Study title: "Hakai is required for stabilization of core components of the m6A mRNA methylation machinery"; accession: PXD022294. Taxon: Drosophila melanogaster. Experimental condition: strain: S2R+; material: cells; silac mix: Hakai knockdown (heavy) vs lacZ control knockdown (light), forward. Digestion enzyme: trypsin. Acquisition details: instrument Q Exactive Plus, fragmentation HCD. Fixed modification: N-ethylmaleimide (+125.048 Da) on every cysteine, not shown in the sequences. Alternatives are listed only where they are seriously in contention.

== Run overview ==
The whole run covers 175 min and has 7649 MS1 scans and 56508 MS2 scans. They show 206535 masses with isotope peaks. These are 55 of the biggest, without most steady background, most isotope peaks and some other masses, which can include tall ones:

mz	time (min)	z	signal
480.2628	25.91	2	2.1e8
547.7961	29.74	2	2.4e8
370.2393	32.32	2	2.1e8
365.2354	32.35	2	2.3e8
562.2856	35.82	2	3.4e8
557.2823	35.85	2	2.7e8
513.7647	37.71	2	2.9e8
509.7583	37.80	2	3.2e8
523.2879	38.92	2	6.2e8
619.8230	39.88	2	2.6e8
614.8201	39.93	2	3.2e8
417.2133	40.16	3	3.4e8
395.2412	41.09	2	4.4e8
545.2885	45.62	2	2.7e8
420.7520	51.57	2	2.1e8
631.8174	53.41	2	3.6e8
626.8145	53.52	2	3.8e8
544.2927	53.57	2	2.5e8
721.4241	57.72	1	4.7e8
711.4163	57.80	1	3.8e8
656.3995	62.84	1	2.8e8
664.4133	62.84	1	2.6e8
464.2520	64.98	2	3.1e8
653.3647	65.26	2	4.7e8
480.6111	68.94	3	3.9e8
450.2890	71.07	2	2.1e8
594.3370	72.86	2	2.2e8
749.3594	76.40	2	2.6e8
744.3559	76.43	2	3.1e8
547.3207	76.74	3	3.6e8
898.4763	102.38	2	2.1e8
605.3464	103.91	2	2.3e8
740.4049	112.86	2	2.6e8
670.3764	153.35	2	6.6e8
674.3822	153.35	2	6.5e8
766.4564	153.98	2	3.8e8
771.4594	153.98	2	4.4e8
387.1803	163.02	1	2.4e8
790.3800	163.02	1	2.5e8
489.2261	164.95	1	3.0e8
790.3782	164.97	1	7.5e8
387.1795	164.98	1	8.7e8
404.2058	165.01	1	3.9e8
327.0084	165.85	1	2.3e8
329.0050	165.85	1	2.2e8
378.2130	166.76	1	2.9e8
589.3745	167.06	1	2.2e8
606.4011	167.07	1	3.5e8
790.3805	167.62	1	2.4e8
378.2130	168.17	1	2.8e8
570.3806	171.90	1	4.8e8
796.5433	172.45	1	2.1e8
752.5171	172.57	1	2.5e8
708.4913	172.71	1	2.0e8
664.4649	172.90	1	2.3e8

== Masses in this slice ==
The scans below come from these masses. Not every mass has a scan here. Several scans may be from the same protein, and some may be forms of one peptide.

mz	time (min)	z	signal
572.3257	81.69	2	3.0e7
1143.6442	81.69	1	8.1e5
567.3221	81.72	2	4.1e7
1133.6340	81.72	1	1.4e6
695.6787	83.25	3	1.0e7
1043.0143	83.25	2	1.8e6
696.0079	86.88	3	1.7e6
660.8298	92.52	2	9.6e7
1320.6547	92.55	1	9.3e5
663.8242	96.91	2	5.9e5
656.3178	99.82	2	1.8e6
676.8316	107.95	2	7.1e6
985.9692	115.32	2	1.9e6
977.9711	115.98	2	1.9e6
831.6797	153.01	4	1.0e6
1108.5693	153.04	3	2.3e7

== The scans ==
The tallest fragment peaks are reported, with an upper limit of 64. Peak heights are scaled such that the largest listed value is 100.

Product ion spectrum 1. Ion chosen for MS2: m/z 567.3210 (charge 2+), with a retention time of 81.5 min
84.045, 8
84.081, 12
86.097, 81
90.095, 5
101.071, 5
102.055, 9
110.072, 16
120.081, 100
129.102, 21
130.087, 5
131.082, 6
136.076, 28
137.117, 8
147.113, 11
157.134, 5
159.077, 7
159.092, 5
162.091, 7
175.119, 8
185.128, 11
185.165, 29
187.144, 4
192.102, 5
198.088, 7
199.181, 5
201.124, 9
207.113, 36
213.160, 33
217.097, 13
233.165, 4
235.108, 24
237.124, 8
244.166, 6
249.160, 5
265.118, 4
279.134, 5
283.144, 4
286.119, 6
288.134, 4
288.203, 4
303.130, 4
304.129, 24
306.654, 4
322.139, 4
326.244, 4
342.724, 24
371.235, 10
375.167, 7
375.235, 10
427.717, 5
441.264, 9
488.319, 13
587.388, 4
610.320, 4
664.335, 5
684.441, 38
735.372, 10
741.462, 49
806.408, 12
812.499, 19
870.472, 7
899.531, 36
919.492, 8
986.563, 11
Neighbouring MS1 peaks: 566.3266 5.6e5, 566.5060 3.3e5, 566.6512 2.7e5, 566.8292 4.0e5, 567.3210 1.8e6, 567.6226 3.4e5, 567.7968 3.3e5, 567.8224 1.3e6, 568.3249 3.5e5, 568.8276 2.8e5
Proposed peptides:
  FSSAGPVLSIR | 99%
Source protein: Polyadenylate-binding protein (pAbp, P21187)
Annotated peaks:
| m/z | ion |
|---|---|
| 86.097 | L/I immonium |
| 120.081 | F immonium |
| 131.082 | SA-CO internal |
| 159.077 | SA internal |
| 175.119 | y1 |
| 185.165 | VL-CO internal |
| 201.124 | LS internal |
| 207.113 | a2 |
| 213.160 | VL internal |
| 217.097 | b2-H2O |
| 235.108 | b2 |
| 288.203 | y2 |
| 303.130 | SSAG internal |
| 304.129 | b3-H2O |
| 322.139 | b3 |
| 342.724 | y6++ |
| 371.235 | y7++ |
| 375.167 | b4-H2O |
| 375.235 | y3 |
| 441.264 | y9-H2O++ |
| 488.319 | y4 |
| 587.388 | y5 |
| 684.441 | y6 |
| 741.462 | y7 |
| 812.499 | y8 |
| 899.531 | y9 |
| 986.563 | y10 |

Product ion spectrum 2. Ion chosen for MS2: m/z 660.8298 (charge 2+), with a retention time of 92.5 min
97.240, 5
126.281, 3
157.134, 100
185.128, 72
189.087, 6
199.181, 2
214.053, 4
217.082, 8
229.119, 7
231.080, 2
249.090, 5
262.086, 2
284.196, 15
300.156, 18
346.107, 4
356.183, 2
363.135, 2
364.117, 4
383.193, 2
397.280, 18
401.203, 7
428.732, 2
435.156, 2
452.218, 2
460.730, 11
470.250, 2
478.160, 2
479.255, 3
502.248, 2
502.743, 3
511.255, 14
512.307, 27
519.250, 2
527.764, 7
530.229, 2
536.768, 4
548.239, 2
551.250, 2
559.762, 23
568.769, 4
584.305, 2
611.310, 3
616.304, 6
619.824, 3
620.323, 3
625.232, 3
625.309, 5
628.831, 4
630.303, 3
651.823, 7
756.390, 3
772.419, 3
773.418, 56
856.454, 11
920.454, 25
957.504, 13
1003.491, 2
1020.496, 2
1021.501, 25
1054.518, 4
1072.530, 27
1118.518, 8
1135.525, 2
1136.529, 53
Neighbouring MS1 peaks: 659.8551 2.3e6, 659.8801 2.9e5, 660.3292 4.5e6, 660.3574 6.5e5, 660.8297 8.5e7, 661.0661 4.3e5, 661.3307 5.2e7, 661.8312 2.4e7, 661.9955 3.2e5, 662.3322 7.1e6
Proposed peptides:
  ALDTM[Oxidation]NFDLVR[Label:13C(6)15N(4)] | 99%
Source protein: Polyadenylate-binding protein (pAbp, P21187)
Annotated peaks:
| m/z | ion |
|---|---|
| 157.134 | a2 |
| 185.128 | b2 |
| 189.087 | DT-CO internal |
| 217.082 | DT internal |
| 229.119 | LD internal |
| 231.080 | TM[Oxidation]-H2O internal |
| 249.090 | TM[Oxidation] internal |
| 262.086 | M[Oxidation]N internal |
| 284.196 | y2 |
| 300.156 | b3 |
| 346.107 | DTM[Oxidation]-H2O internal |
| 363.135 | TM[Oxidation]N internal |
| 364.117 | DTM[Oxidation] internal |
| 383.193 | b4-H2O |
| 397.280 | y3 |
| 401.203 | b4 |
| 428.732 | y7-CH4SO++ |
| 452.218 | y7-NH3++ |
| 460.730 | y7++ |
| 478.160 | DTM[Oxidation]N internal |
| 479.255 | y8-CH4SO++ |
| 502.248 | y8-H2O++ |
| 502.743 | y8-NH3++ |
| 511.255 | y8++ |
| 512.307 | y4 |
| 530.229 | b5-H2O |
| 536.768 | y9-CH4SO++ |
| 548.239 | b5 |
| 559.762 | y9-H2O++ |
| 568.769 | y9++ |
| 616.304 | y10-H2O++ |
| 625.309 | y10++ |
| 628.831 | p-CH4SO++ |
| 651.823 | p-H2O++ |
| 756.390 | y6-NH3 |
| 773.418 | y6 |
| 856.454 | y7-CH4SO |
| 920.454 | y7 |
| 957.504 | y8-CH4SO |
| 1003.491 | y8-H2O |
| 1021.501 | y8 |
| 1072.530 | y9-CH4SO |
| 1118.518 | b10-H2O |
| 1136.529 | b10 |

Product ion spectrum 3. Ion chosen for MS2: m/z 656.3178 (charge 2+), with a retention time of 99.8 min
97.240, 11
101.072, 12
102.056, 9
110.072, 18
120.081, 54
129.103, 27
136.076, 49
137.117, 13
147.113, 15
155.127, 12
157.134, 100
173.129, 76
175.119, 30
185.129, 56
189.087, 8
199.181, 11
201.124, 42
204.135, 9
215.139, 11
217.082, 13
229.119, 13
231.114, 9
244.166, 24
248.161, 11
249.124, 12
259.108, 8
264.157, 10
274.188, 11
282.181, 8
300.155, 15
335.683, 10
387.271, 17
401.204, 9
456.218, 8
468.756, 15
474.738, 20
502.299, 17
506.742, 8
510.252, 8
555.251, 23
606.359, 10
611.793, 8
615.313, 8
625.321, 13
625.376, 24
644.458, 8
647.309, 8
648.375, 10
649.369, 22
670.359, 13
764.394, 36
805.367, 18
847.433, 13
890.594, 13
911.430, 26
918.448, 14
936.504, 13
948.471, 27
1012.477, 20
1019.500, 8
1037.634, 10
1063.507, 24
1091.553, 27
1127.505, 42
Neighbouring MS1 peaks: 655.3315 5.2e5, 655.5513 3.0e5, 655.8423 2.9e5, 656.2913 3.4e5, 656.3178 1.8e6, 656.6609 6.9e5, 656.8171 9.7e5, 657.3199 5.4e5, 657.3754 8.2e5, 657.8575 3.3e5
Against scan 2, the neutral mass is about 9.02 Da lighter. Recurring here: that scan's b2, b3 and b4. Shifted by that mass, divided by the ion's charge: that scan's y6 to 764.394, y7 to 911.430, y7++ to 456.218, y8 to 1012.477, y8++ to 506.742.
Proposed peptides:
  ALDTM[Oxidation]N[Deamidated]FDLVR | 99%
Source protein: Polyadenylate-binding protein (pAbp, P21187)
Annotated peaks:
| m/z | ion |
|---|---|
| 120.081 | F immonium |
| 157.134 | a2 |
| 175.119 | y1 |
| 185.129 | b2 |
| 189.087 | DT-CO internal |
| 201.124 | LD-CO internal |
| 217.082 | DT internal |
| 229.119 | LD internal |
| 274.188 | y2 |
| 300.155 | b3 |
| 387.271 | y3 |
| 401.204 | b4 |
| 456.218 | y7++ |
| 502.299 | y4 |
| 506.742 | y8++ |
| 555.251 | y9-H2O++ |
| 611.793 | y10-H2O++ |
| 647.309 | p-H2O++ |
| 649.369 | y5 |
| 764.394 | y6 |
| 847.433 | y7-CH4SO |
| 911.430 | y7 |
| 1012.477 | y8 |
| 1063.507 | y9-CH4SO |
| 1127.505 | y9 |

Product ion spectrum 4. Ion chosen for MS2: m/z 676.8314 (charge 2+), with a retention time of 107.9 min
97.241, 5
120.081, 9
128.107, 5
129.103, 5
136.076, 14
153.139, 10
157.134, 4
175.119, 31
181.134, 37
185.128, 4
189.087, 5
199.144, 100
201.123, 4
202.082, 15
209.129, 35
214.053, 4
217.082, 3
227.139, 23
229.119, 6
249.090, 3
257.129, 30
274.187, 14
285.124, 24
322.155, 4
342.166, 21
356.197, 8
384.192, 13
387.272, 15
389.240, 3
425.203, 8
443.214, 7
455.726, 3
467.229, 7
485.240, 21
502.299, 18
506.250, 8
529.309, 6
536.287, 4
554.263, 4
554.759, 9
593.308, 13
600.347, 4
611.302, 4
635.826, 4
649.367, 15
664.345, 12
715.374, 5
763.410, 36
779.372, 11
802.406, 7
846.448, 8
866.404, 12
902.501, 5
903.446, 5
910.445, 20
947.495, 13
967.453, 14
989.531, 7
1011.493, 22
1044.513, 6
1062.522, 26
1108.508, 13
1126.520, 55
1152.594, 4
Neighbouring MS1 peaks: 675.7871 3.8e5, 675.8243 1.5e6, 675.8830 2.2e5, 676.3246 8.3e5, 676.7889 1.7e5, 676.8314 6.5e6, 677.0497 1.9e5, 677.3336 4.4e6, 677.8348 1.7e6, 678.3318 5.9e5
Compared with scan 3, the neutral mass is about 41.03 Da heavier. The peaks in common include scan 3's y1, y2, y3, y4 and y5.
Proposed peptides:
  [Acetyl]-ALDTM[Oxidation]NFDLVR | 75%
  none of these | 25%
Source protein: Polyadenylate-binding protein (pAbp, P21187), if the peptide is right
Annotated peaks:
| m/z | ion |
|---|---|
| 120.081 | F immonium |
| 175.119 | y1 |
| 189.087 | DT-CO internal |
| 199.144 | a2 |
| 201.123 | LD-CO internal |
| 209.129 | b2-H2O |
| 217.082 | DT internal |
| 227.139 | b2 |
| 229.119 | LD internal |
| 249.090 | TM[Oxidation] internal |
| 274.187 | y2 |
| 342.166 | b3 |
| 387.272 | y3 |
| 425.203 | b4-H2O |
| 443.214 | b4 |
| 455.726 | y7++ |
| 502.299 | y4 |
| 506.250 | y8++ |
| 554.759 | y9-H2O++ |
| 611.302 | y10-H2O++ |
| 649.367 | y5 |
| 763.410 | y6 |
| 846.448 | y7-CH4SO |
| 910.445 | y7 |
| 947.495 | y8-CH4SO |
| 1011.493 | y8 |
| 1062.522 | y9-CH4SO |
| 1108.508 | y9-H2O |
| 1126.520 | y9 |

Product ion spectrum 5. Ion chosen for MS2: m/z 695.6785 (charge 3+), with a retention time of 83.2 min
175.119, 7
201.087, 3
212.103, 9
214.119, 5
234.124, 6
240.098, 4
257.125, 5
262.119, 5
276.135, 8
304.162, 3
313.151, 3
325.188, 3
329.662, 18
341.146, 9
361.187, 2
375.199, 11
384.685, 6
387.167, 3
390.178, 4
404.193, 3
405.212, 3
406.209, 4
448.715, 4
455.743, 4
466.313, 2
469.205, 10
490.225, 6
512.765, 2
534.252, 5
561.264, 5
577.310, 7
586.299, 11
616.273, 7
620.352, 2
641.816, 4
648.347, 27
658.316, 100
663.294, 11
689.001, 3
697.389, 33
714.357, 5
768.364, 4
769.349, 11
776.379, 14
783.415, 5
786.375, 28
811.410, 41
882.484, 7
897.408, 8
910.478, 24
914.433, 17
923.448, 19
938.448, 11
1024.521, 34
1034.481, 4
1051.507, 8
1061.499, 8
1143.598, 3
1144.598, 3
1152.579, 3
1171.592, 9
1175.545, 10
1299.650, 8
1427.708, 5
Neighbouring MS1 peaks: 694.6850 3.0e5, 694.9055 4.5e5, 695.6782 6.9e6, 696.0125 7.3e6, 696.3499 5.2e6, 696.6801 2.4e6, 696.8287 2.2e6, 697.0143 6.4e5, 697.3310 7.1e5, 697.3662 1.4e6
Proposed peptides:
  RSLGYAYVNFQQPADAER | 99%
Source protein: Polyadenylate-binding protein (pAbp, P21187)
Annotated peaks:
| m/z | ion |
|---|---|
| 175.119 | y1 |
| 201.087 | AE internal |
| 214.119 | VN internal |
| 234.124 | NF-CO internal |
| 257.125 | QQ internal |
| 262.119 | NF internal |
| 276.135 | FQ internal |
| 304.162 | y2 |
| 329.662 | y6++ |
| 361.187 | VNF internal |
| 375.199 | y3 |
| 384.685 | y7-H2O++ |
| 390.178 | NFQ internal |
| 404.193 | FQQ internal |
| 405.212 | LGYA internal |
| 406.209 | b7++ |
| 448.715 | y8-H2O++ |
| 455.743 | b8++ |
| 490.225 | y4 |
| 512.765 | b9++ |
| 561.264 | y5 |
| 577.310 | b5 |
| 586.299 | b10++ |
| 620.352 | a6 |
| 641.816 | b11-NH3++ |
| 648.347 | b6 |
| 658.316 | y6 |
| 714.357 | b12++ |
| 768.364 | y7-H2O |
| 769.349 | y7-NH3 |
| 783.415 | a7 |
| 786.375 | y7 |
| 811.410 | b7 |
| 882.484 | a8 |
| 897.408 | y8-NH3 |
| 910.478 | b8 |
| 914.433 | y8 |
| 1024.521 | b9 |
| 1061.499 | y9 |
| 1143.598 | a10 |
| 1144.598 | a10 iso1 |
| 1171.592 | b10 |
| 1175.545 | y10 |
| 1299.650 | b11 |
| 1427.708 | b12 |

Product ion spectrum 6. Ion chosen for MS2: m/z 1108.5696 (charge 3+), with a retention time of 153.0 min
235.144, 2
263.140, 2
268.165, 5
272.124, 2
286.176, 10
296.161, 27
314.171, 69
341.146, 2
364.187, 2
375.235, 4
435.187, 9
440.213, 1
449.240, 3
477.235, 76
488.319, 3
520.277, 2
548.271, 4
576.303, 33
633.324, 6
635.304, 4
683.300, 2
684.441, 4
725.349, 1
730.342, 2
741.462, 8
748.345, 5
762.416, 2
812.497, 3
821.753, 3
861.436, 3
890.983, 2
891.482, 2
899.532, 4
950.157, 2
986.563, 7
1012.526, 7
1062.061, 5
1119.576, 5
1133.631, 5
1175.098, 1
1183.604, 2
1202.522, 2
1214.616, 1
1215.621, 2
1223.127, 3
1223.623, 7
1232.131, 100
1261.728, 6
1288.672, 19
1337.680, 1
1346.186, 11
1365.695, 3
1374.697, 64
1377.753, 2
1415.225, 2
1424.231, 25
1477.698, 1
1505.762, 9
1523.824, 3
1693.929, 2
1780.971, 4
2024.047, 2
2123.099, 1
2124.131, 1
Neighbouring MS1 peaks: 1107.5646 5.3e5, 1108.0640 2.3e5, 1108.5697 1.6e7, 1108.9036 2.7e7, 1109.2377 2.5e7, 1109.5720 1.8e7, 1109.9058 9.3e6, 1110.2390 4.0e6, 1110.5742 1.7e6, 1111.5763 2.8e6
Relative to scan 1, this peptide measures about 2190.06 Da heavier. The peaks in common include that scan's y3, y4, y6, y7, y8, y9 and y10.
Proposed peptides:
  [Acetyl]-ASLYVGDLPQDVNESGLFDKFSSAGPVLSIR | 99%
Source protein: Polyadenylate-binding protein (pAbp, P21187)
Annotated peaks:
| m/z | ion |
|---|---|
| 235.144 | YV-CO internal |
| 263.140 | YV internal |
| 272.124 | VGD internal |
| 286.176 | a3 |
| 296.161 | b3-H2O |
| 314.171 | b3 |
| 341.146 | PQD internal |
| 364.187 | SLY internal |
| 375.235 | y3 |
| 435.187 | YVGD internal |
| 440.213 | PQDV internal |
| 449.240 | a4 |
| 477.235 | b4 |
| 488.319 | y4 |
| 576.303 | b5 |
| 633.324 | b6 |
| 683.300 | PQDVNE internal |
| 684.441 | y6 |
| 730.342 | b7-H2O |
| 741.462 | y7 |
| 748.345 | b7 |
| 762.416 | y14++ |
| 812.497 | y8 |
| 861.436 | b8 |
| 890.983 | y17++ |
| 891.482 | y17++ iso1 |
| 899.532 | y9 |
| 986.563 | y10 |
| 1012.526 | y19++ |
| 1062.061 | y20++ |
| 1119.576 | y21++ |
| 1133.631 | y11 |
| 1175.098 | y22-NH3++ |
| 1183.604 | y22++ |
| 1223.127 | y23-H2O++ |
| 1223.623 | y23-NH3++ |
| 1232.131 | y23++ |
| 1261.728 | y12 |
| 1288.672 | y24++ |
| 1337.680 | y25-NH3++ |
| 1346.186 | y25++ |
| 1365.695 | y26-H2O++ |
| 1374.697 | y26++ |
| 1415.225 | y27-H2O++ |
| 1424.231 | y27++ |
| 1505.762 | y28++ |
| 1523.824 | y14 |
| 1693.929 | y16 |
| 1780.971 | y17 |
| 2024.047 | y19 |
| 2123.099 | y20 |

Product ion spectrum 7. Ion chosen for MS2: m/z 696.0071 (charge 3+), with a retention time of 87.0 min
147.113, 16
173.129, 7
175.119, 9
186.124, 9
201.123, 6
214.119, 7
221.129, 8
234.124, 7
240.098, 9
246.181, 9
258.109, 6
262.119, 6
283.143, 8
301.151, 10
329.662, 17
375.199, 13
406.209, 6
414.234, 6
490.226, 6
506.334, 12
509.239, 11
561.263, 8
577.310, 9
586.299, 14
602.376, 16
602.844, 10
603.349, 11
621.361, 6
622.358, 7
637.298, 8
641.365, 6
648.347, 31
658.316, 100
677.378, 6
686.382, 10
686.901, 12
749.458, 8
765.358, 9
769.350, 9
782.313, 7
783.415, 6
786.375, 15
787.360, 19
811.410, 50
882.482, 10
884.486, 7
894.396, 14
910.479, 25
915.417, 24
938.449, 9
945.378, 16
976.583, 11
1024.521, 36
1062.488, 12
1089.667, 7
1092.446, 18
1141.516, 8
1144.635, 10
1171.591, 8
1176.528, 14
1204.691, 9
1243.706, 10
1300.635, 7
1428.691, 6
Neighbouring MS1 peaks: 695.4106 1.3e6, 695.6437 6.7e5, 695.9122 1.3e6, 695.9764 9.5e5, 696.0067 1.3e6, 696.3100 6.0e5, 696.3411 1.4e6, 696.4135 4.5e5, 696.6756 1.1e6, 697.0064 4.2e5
Compared with scan 5, this peptide measures about 0.99 Da heavier. Recurring here: scan 5's b10++, y1, y3, y4, y5, y6, y6++ and y7. Moved by the same mass: scan 5's b11 to 1300.635, b12 to 1428.691, y8 to 915.417, y9 to 1062.488, y10 to 1176.528.
Proposed peptides:
  RSLGYAYVNFQ[Deamidated]QPADAER | 90%
  RSLGYAYVNFQQ[Deamidated]PADAER | 10%
Same sequence; the site is what is uncertain.
Source protein: Polyadenylate-binding protein (pAbp, P21187)
Annotated peaks (top candidate):
| m/z | ion |
|---|---|
| 173.129 | SL-CO internal |
| 175.119 | y1 |
| 186.124 | VN-CO internal |
| 201.123 | SL internal |
| 214.119 | VN internal |
| 234.124 | NF-CO internal |
| 258.109 | Q[Deamidated]Q internal |
| 262.119 | NF internal |
| 329.662 | y6++ |
| 375.199 | y3 |
| 406.209 | b7++ |
| 490.226 | y4 |
| 561.263 | y5 |
| 577.310 | b5 |
| 586.299 | b10++ |
| 648.347 | b6 |
| 658.316 | y6 |
| 769.350 | y7-NH3 |
| 783.415 | a7 |
| 786.375 | y7 |
| 811.410 | b7 |
| 882.482 | a8 |
| 910.479 | b8 |
| 915.417 | y8 |
| 1024.521 | b9 |
| 1062.488 | y9 |
| 1171.591 | b10 |
| 1176.528 | y10 |
| 1300.635 | b11 |
| 1428.691 | b12 |

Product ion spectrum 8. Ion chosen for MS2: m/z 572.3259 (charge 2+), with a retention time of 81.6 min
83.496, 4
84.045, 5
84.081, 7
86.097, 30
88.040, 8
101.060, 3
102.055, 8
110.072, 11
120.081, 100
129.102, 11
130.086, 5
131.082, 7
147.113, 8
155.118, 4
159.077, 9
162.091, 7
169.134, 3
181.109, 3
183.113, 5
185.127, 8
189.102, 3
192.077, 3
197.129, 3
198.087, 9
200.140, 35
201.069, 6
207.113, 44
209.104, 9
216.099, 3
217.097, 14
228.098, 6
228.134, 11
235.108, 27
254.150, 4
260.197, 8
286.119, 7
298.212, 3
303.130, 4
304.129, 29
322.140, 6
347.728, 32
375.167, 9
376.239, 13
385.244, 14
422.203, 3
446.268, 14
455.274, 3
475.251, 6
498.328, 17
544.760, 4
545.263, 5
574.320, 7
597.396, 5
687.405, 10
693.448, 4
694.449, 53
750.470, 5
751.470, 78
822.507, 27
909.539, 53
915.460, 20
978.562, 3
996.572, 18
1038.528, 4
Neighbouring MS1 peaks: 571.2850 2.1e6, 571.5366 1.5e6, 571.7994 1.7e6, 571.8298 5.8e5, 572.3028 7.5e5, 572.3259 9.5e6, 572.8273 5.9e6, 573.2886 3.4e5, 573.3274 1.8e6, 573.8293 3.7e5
Compared with scan 1, the neutral mass is about 10.01 Da heavier. The peaks in common include that scan's b2 and b3. Moved by the same mass: scan 1's y1 to 185.127, y2 to 298.212, y3 to 385.244, y4 to 498.328, y5 to 597.396.
Proposed peptides:
  FSSAGPVLSIR[Label:13C(6)15N(4)] | 99%
Source protein: Polyadenylate-binding protein (pAbp, P21187)
Annotated peaks:
| m/z | ion |
|---|---|
| 86.097 | L/I immonium |
| 120.081 | F immonium |
| 131.082 | SA-CO internal |
| 159.077 | SA internal |
| 169.134 | PV-CO internal |
| 185.127 | y1 |
| 197.129 | PV internal |
| 198.087 | SAG-H2O internal |
| 207.113 | a2 |
| 216.099 | SAG internal |
| 217.097 | b2-H2O |
| 235.108 | b2 |
| 254.150 | GPV internal |
| 298.212 | y2 |
| 303.130 | SSAG internal |
| 304.129 | b3-H2O |
| 322.140 | b3 |
| 347.728 | y6++ |
| 375.167 | b4-H2O |
| 376.239 | y7++ |
| 385.244 | y3 |
| 446.268 | y9-H2O++ |
| 455.274 | y9++ |
| 498.328 | y4 |
| 597.396 | y5 |
| 694.449 | y6 |
| 751.470 | y7 |
| 822.507 | y8 |
| 909.539 | y9 |
| 978.562 | y10-H2O |
| 996.572 | y10 |

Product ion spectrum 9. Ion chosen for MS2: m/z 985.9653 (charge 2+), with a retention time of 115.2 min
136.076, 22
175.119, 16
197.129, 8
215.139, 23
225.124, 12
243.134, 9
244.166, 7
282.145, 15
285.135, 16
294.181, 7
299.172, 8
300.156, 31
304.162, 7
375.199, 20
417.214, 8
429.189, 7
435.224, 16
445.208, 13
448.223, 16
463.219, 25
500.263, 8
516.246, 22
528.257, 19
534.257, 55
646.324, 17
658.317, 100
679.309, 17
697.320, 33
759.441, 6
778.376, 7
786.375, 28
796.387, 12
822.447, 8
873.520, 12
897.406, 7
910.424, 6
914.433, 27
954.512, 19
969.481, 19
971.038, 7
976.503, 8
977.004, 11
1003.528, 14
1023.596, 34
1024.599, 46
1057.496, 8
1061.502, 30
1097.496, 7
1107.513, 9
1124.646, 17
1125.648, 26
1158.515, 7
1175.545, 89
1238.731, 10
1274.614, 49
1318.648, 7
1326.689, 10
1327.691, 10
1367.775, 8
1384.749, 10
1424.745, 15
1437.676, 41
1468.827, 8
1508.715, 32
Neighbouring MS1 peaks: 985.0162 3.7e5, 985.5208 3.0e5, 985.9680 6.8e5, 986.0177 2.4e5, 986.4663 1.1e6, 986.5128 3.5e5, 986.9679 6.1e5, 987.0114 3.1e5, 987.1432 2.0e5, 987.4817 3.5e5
Relative to scan 5, the neutral mass is about 114.10 Da lighter. Recurring here: scan 5's y1, y2, y3, y6, y7, y8, y9 and y10. Moved by the same mass: scan 5's b5 to 463.219 (b4 here), b6 to 534.257 (b5 here), b7 to 697.320 (b6 here), b8 to 796.387 (b7 here), b9 to 910.424 (b8 here).
Proposed peptides:
  [Acetyl]-SLGYAYVNFQQPADAER | 60%
  none of these | 40%
Source protein: Polyadenylate-binding protein (pAbp, P21187), if the peptide is right
Annotated peaks:
| m/z | ion |
|---|---|
| 136.076 | Y immonium |
| 175.119 | y1 |
| 215.139 | a2 |
| 225.124 | b2-H2O |
| 243.134 | b2 |
| 282.145 | b3-H2O |
| 300.156 | b3 |
| 304.162 | y2 |
| 375.199 | y3 |
| 435.224 | a4 |
| 445.208 | b4-H2O |
| 448.223 | AYVN internal |
| 463.219 | b4 |
| 516.246 | b5-H2O |
| 534.257 | b5 |
| 658.317 | y6 |
| 679.309 | b6-H2O |
| 697.320 | b6 |
| 778.376 | b7-H2O |
| 786.375 | y7 |
| 796.387 | b7 |
| 897.406 | y8-NH3 |
| 910.424 | b8 |
| 914.433 | y8 |
| 1057.496 | b9 |
| 1061.502 | y9 |
| 1158.515 | y10-NH3 |
| 1175.545 | y10 |
| 1274.614 | y11 |
| 1437.676 | y12 |
| 1508.715 | y13 |

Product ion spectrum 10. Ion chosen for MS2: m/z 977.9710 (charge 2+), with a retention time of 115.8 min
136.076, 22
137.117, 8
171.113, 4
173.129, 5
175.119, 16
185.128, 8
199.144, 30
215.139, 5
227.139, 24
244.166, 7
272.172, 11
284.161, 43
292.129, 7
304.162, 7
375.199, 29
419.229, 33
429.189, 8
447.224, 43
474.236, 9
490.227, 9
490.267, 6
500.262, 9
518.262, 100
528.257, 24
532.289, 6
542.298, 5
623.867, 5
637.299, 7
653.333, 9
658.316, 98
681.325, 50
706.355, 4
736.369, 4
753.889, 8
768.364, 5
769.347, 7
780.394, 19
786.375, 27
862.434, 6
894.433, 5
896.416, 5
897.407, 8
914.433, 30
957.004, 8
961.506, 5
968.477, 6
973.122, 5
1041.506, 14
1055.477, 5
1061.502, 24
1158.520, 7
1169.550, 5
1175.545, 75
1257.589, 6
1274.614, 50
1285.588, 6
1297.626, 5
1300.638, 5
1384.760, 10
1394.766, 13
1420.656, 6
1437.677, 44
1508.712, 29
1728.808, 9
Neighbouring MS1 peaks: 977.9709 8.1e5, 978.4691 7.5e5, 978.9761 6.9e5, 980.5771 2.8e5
Compared with scan 5, this peptide measures about 130.09 Da lighter. Shared peaks include scan 5's y2, y3, y4, y6, y7, y8, y9 and y10. Shifted by that mass: scan 5's b5 to 447.224 (b4 here), b6 to 518.262 (b5 here), b7 to 681.325 (b6 here), b8 to 780.394 (b7 here), b9 to 894.433 (b8 here).
Proposed peptides:
  [Delta:H(2)C(2)]-SLGYAYVNFQQPADAER | 90%
Source protein: Polyadenylate-binding protein (pAbp, P21187)
Annotated peaks:
| m/z | ion |
|---|---|
| 136.076 | Y immonium |
| 171.113 | LG internal |
| 175.119 | y1 |
| 199.144 | a2 |
| 227.139 | b2 |
| 284.161 | b3 |
| 292.129 | GYA internal |
| 304.162 | y2 |
| 375.199 | y3 |
| 419.229 | a4 |
| 447.224 | b4 |
| 490.227 | y4 |
| 490.267 | a5 |
| 518.262 | b5 |
| 653.333 | a6 |
| 658.316 | y6 |
| 681.325 | b6 |
| 768.364 | y7-H2O |
| 769.347 | y7-NH3 |
| 780.394 | b7 |
| 786.375 | y7 |
| 894.433 | b8 |
| 896.416 | y8-H2O |
| 897.407 | y8-NH3 |
| 914.433 | y8 |
| 1041.506 | b9 |
| 1061.502 | y9 |
| 1158.520 | y10-NH3 |
| 1175.545 | y10 |
| 1257.589 | y11-NH3 |
| 1274.614 | y11 |
| 1297.626 | b11 |
| 1420.656 | y12-NH3 |
| 1437.677 | y12 |
| 1508.712 | y13 |
| 1728.808 | y15 |

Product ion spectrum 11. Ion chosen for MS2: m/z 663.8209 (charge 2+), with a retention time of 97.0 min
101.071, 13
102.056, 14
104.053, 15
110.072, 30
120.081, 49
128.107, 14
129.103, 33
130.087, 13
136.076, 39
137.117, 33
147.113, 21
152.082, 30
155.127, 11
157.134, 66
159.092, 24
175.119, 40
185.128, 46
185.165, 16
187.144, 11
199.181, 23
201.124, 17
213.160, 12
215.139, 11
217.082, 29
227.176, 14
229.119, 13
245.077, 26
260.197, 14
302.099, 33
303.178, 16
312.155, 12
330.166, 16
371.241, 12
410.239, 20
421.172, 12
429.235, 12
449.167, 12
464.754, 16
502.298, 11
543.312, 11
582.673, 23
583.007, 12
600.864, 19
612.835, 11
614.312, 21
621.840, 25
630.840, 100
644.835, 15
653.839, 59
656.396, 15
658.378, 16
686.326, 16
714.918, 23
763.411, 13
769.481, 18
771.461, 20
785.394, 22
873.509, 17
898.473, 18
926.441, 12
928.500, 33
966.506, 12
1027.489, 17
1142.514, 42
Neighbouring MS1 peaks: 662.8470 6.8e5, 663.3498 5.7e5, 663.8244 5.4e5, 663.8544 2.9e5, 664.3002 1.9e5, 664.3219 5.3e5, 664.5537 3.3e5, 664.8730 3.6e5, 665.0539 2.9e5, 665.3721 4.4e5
Against scan 2, the neutral mass is about 5.98 Da heavier. Shared peaks include that scan's b2. Moved by the same mass: scan 2's y7 to 926.441, y8 to 1027.489.
Proposed peptides:
  ALDTM[Dioxidation]NFDLVR | 90%
Source protein: Polyadenylate-binding protein (pAbp, P21187)
Annotated peaks:
| m/z | ion |
|---|---|
| 104.053 | M immonium |
| 120.081 | F immonium |
| 157.134 | a2 |
| 175.119 | y1 |
| 185.128 | b2 |
| 312.155 | LDT-H2O internal |
| 330.166 | LDT internal |
| 502.298 | y4 |
| 763.411 | y6 |
| 926.441 | y7 |
| 1027.489 | y8 |
| 1142.514 | y9 |

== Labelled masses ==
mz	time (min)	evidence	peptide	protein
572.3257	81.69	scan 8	FSSAGPVLSIR[Label:13C(6)15N(4)]	pAbp
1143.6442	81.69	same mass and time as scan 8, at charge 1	FSSAGPVLSIR[Label:13C(6)15N(4)]	pAbp
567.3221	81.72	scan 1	FSSAGPVLSIR	pAbp
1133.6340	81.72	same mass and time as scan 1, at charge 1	FSSAGPVLSIR	pAbp
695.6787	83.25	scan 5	RSLGYAYVNFQQPADAER	pAbp
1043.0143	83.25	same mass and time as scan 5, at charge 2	RSLGYAYVNFQQPADAER	pAbp
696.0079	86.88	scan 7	RSLGYAYVNFQ[Deamidated]QPADAER (site uncertain)	pAbp
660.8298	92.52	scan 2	ALDTM[Oxidation]NFDLVR[Label:13C(6)15N(4)]	pAbp
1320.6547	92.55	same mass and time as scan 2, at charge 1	ALDTM[Oxidation]NFDLVR[Label:13C(6)15N(4)]	pAbp
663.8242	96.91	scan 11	ALDTM[Dioxidation]NFDLVR	pAbp
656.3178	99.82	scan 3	ALDTM[Oxidation]N[Deamidated]FDLVR	pAbp
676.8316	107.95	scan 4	[Acetyl]-ALDTM[Oxidation]NFDLVR (uncertain)	pAbp, if the peptide is right
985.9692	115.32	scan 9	[Acetyl]-SLGYAYVNFQQPADAER (uncertain)	pAbp, if the peptide is right
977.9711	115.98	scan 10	[Delta:H(2)C(2)]-SLGYAYVNFQQPADAER	pAbp
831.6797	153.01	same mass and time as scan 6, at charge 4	[Acetyl]-ASLYVGDLPQDVNESGLFDKFSSAGPVLSIR	pAbp
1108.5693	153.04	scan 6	[Acetyl]-ASLYVGDLPQDVNESGLFDKFSSAGPVLSIR	pAbp

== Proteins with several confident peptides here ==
- Scans 1, 2, 3, 5, 6, 7, 8, 10 and 11: 5 peptides of Polyadenylate-binding protein (pAbp, P21187). These scans cover residues 2-32 and 41-69 of its 634 residues. Scans 4 and 9 may belong here too.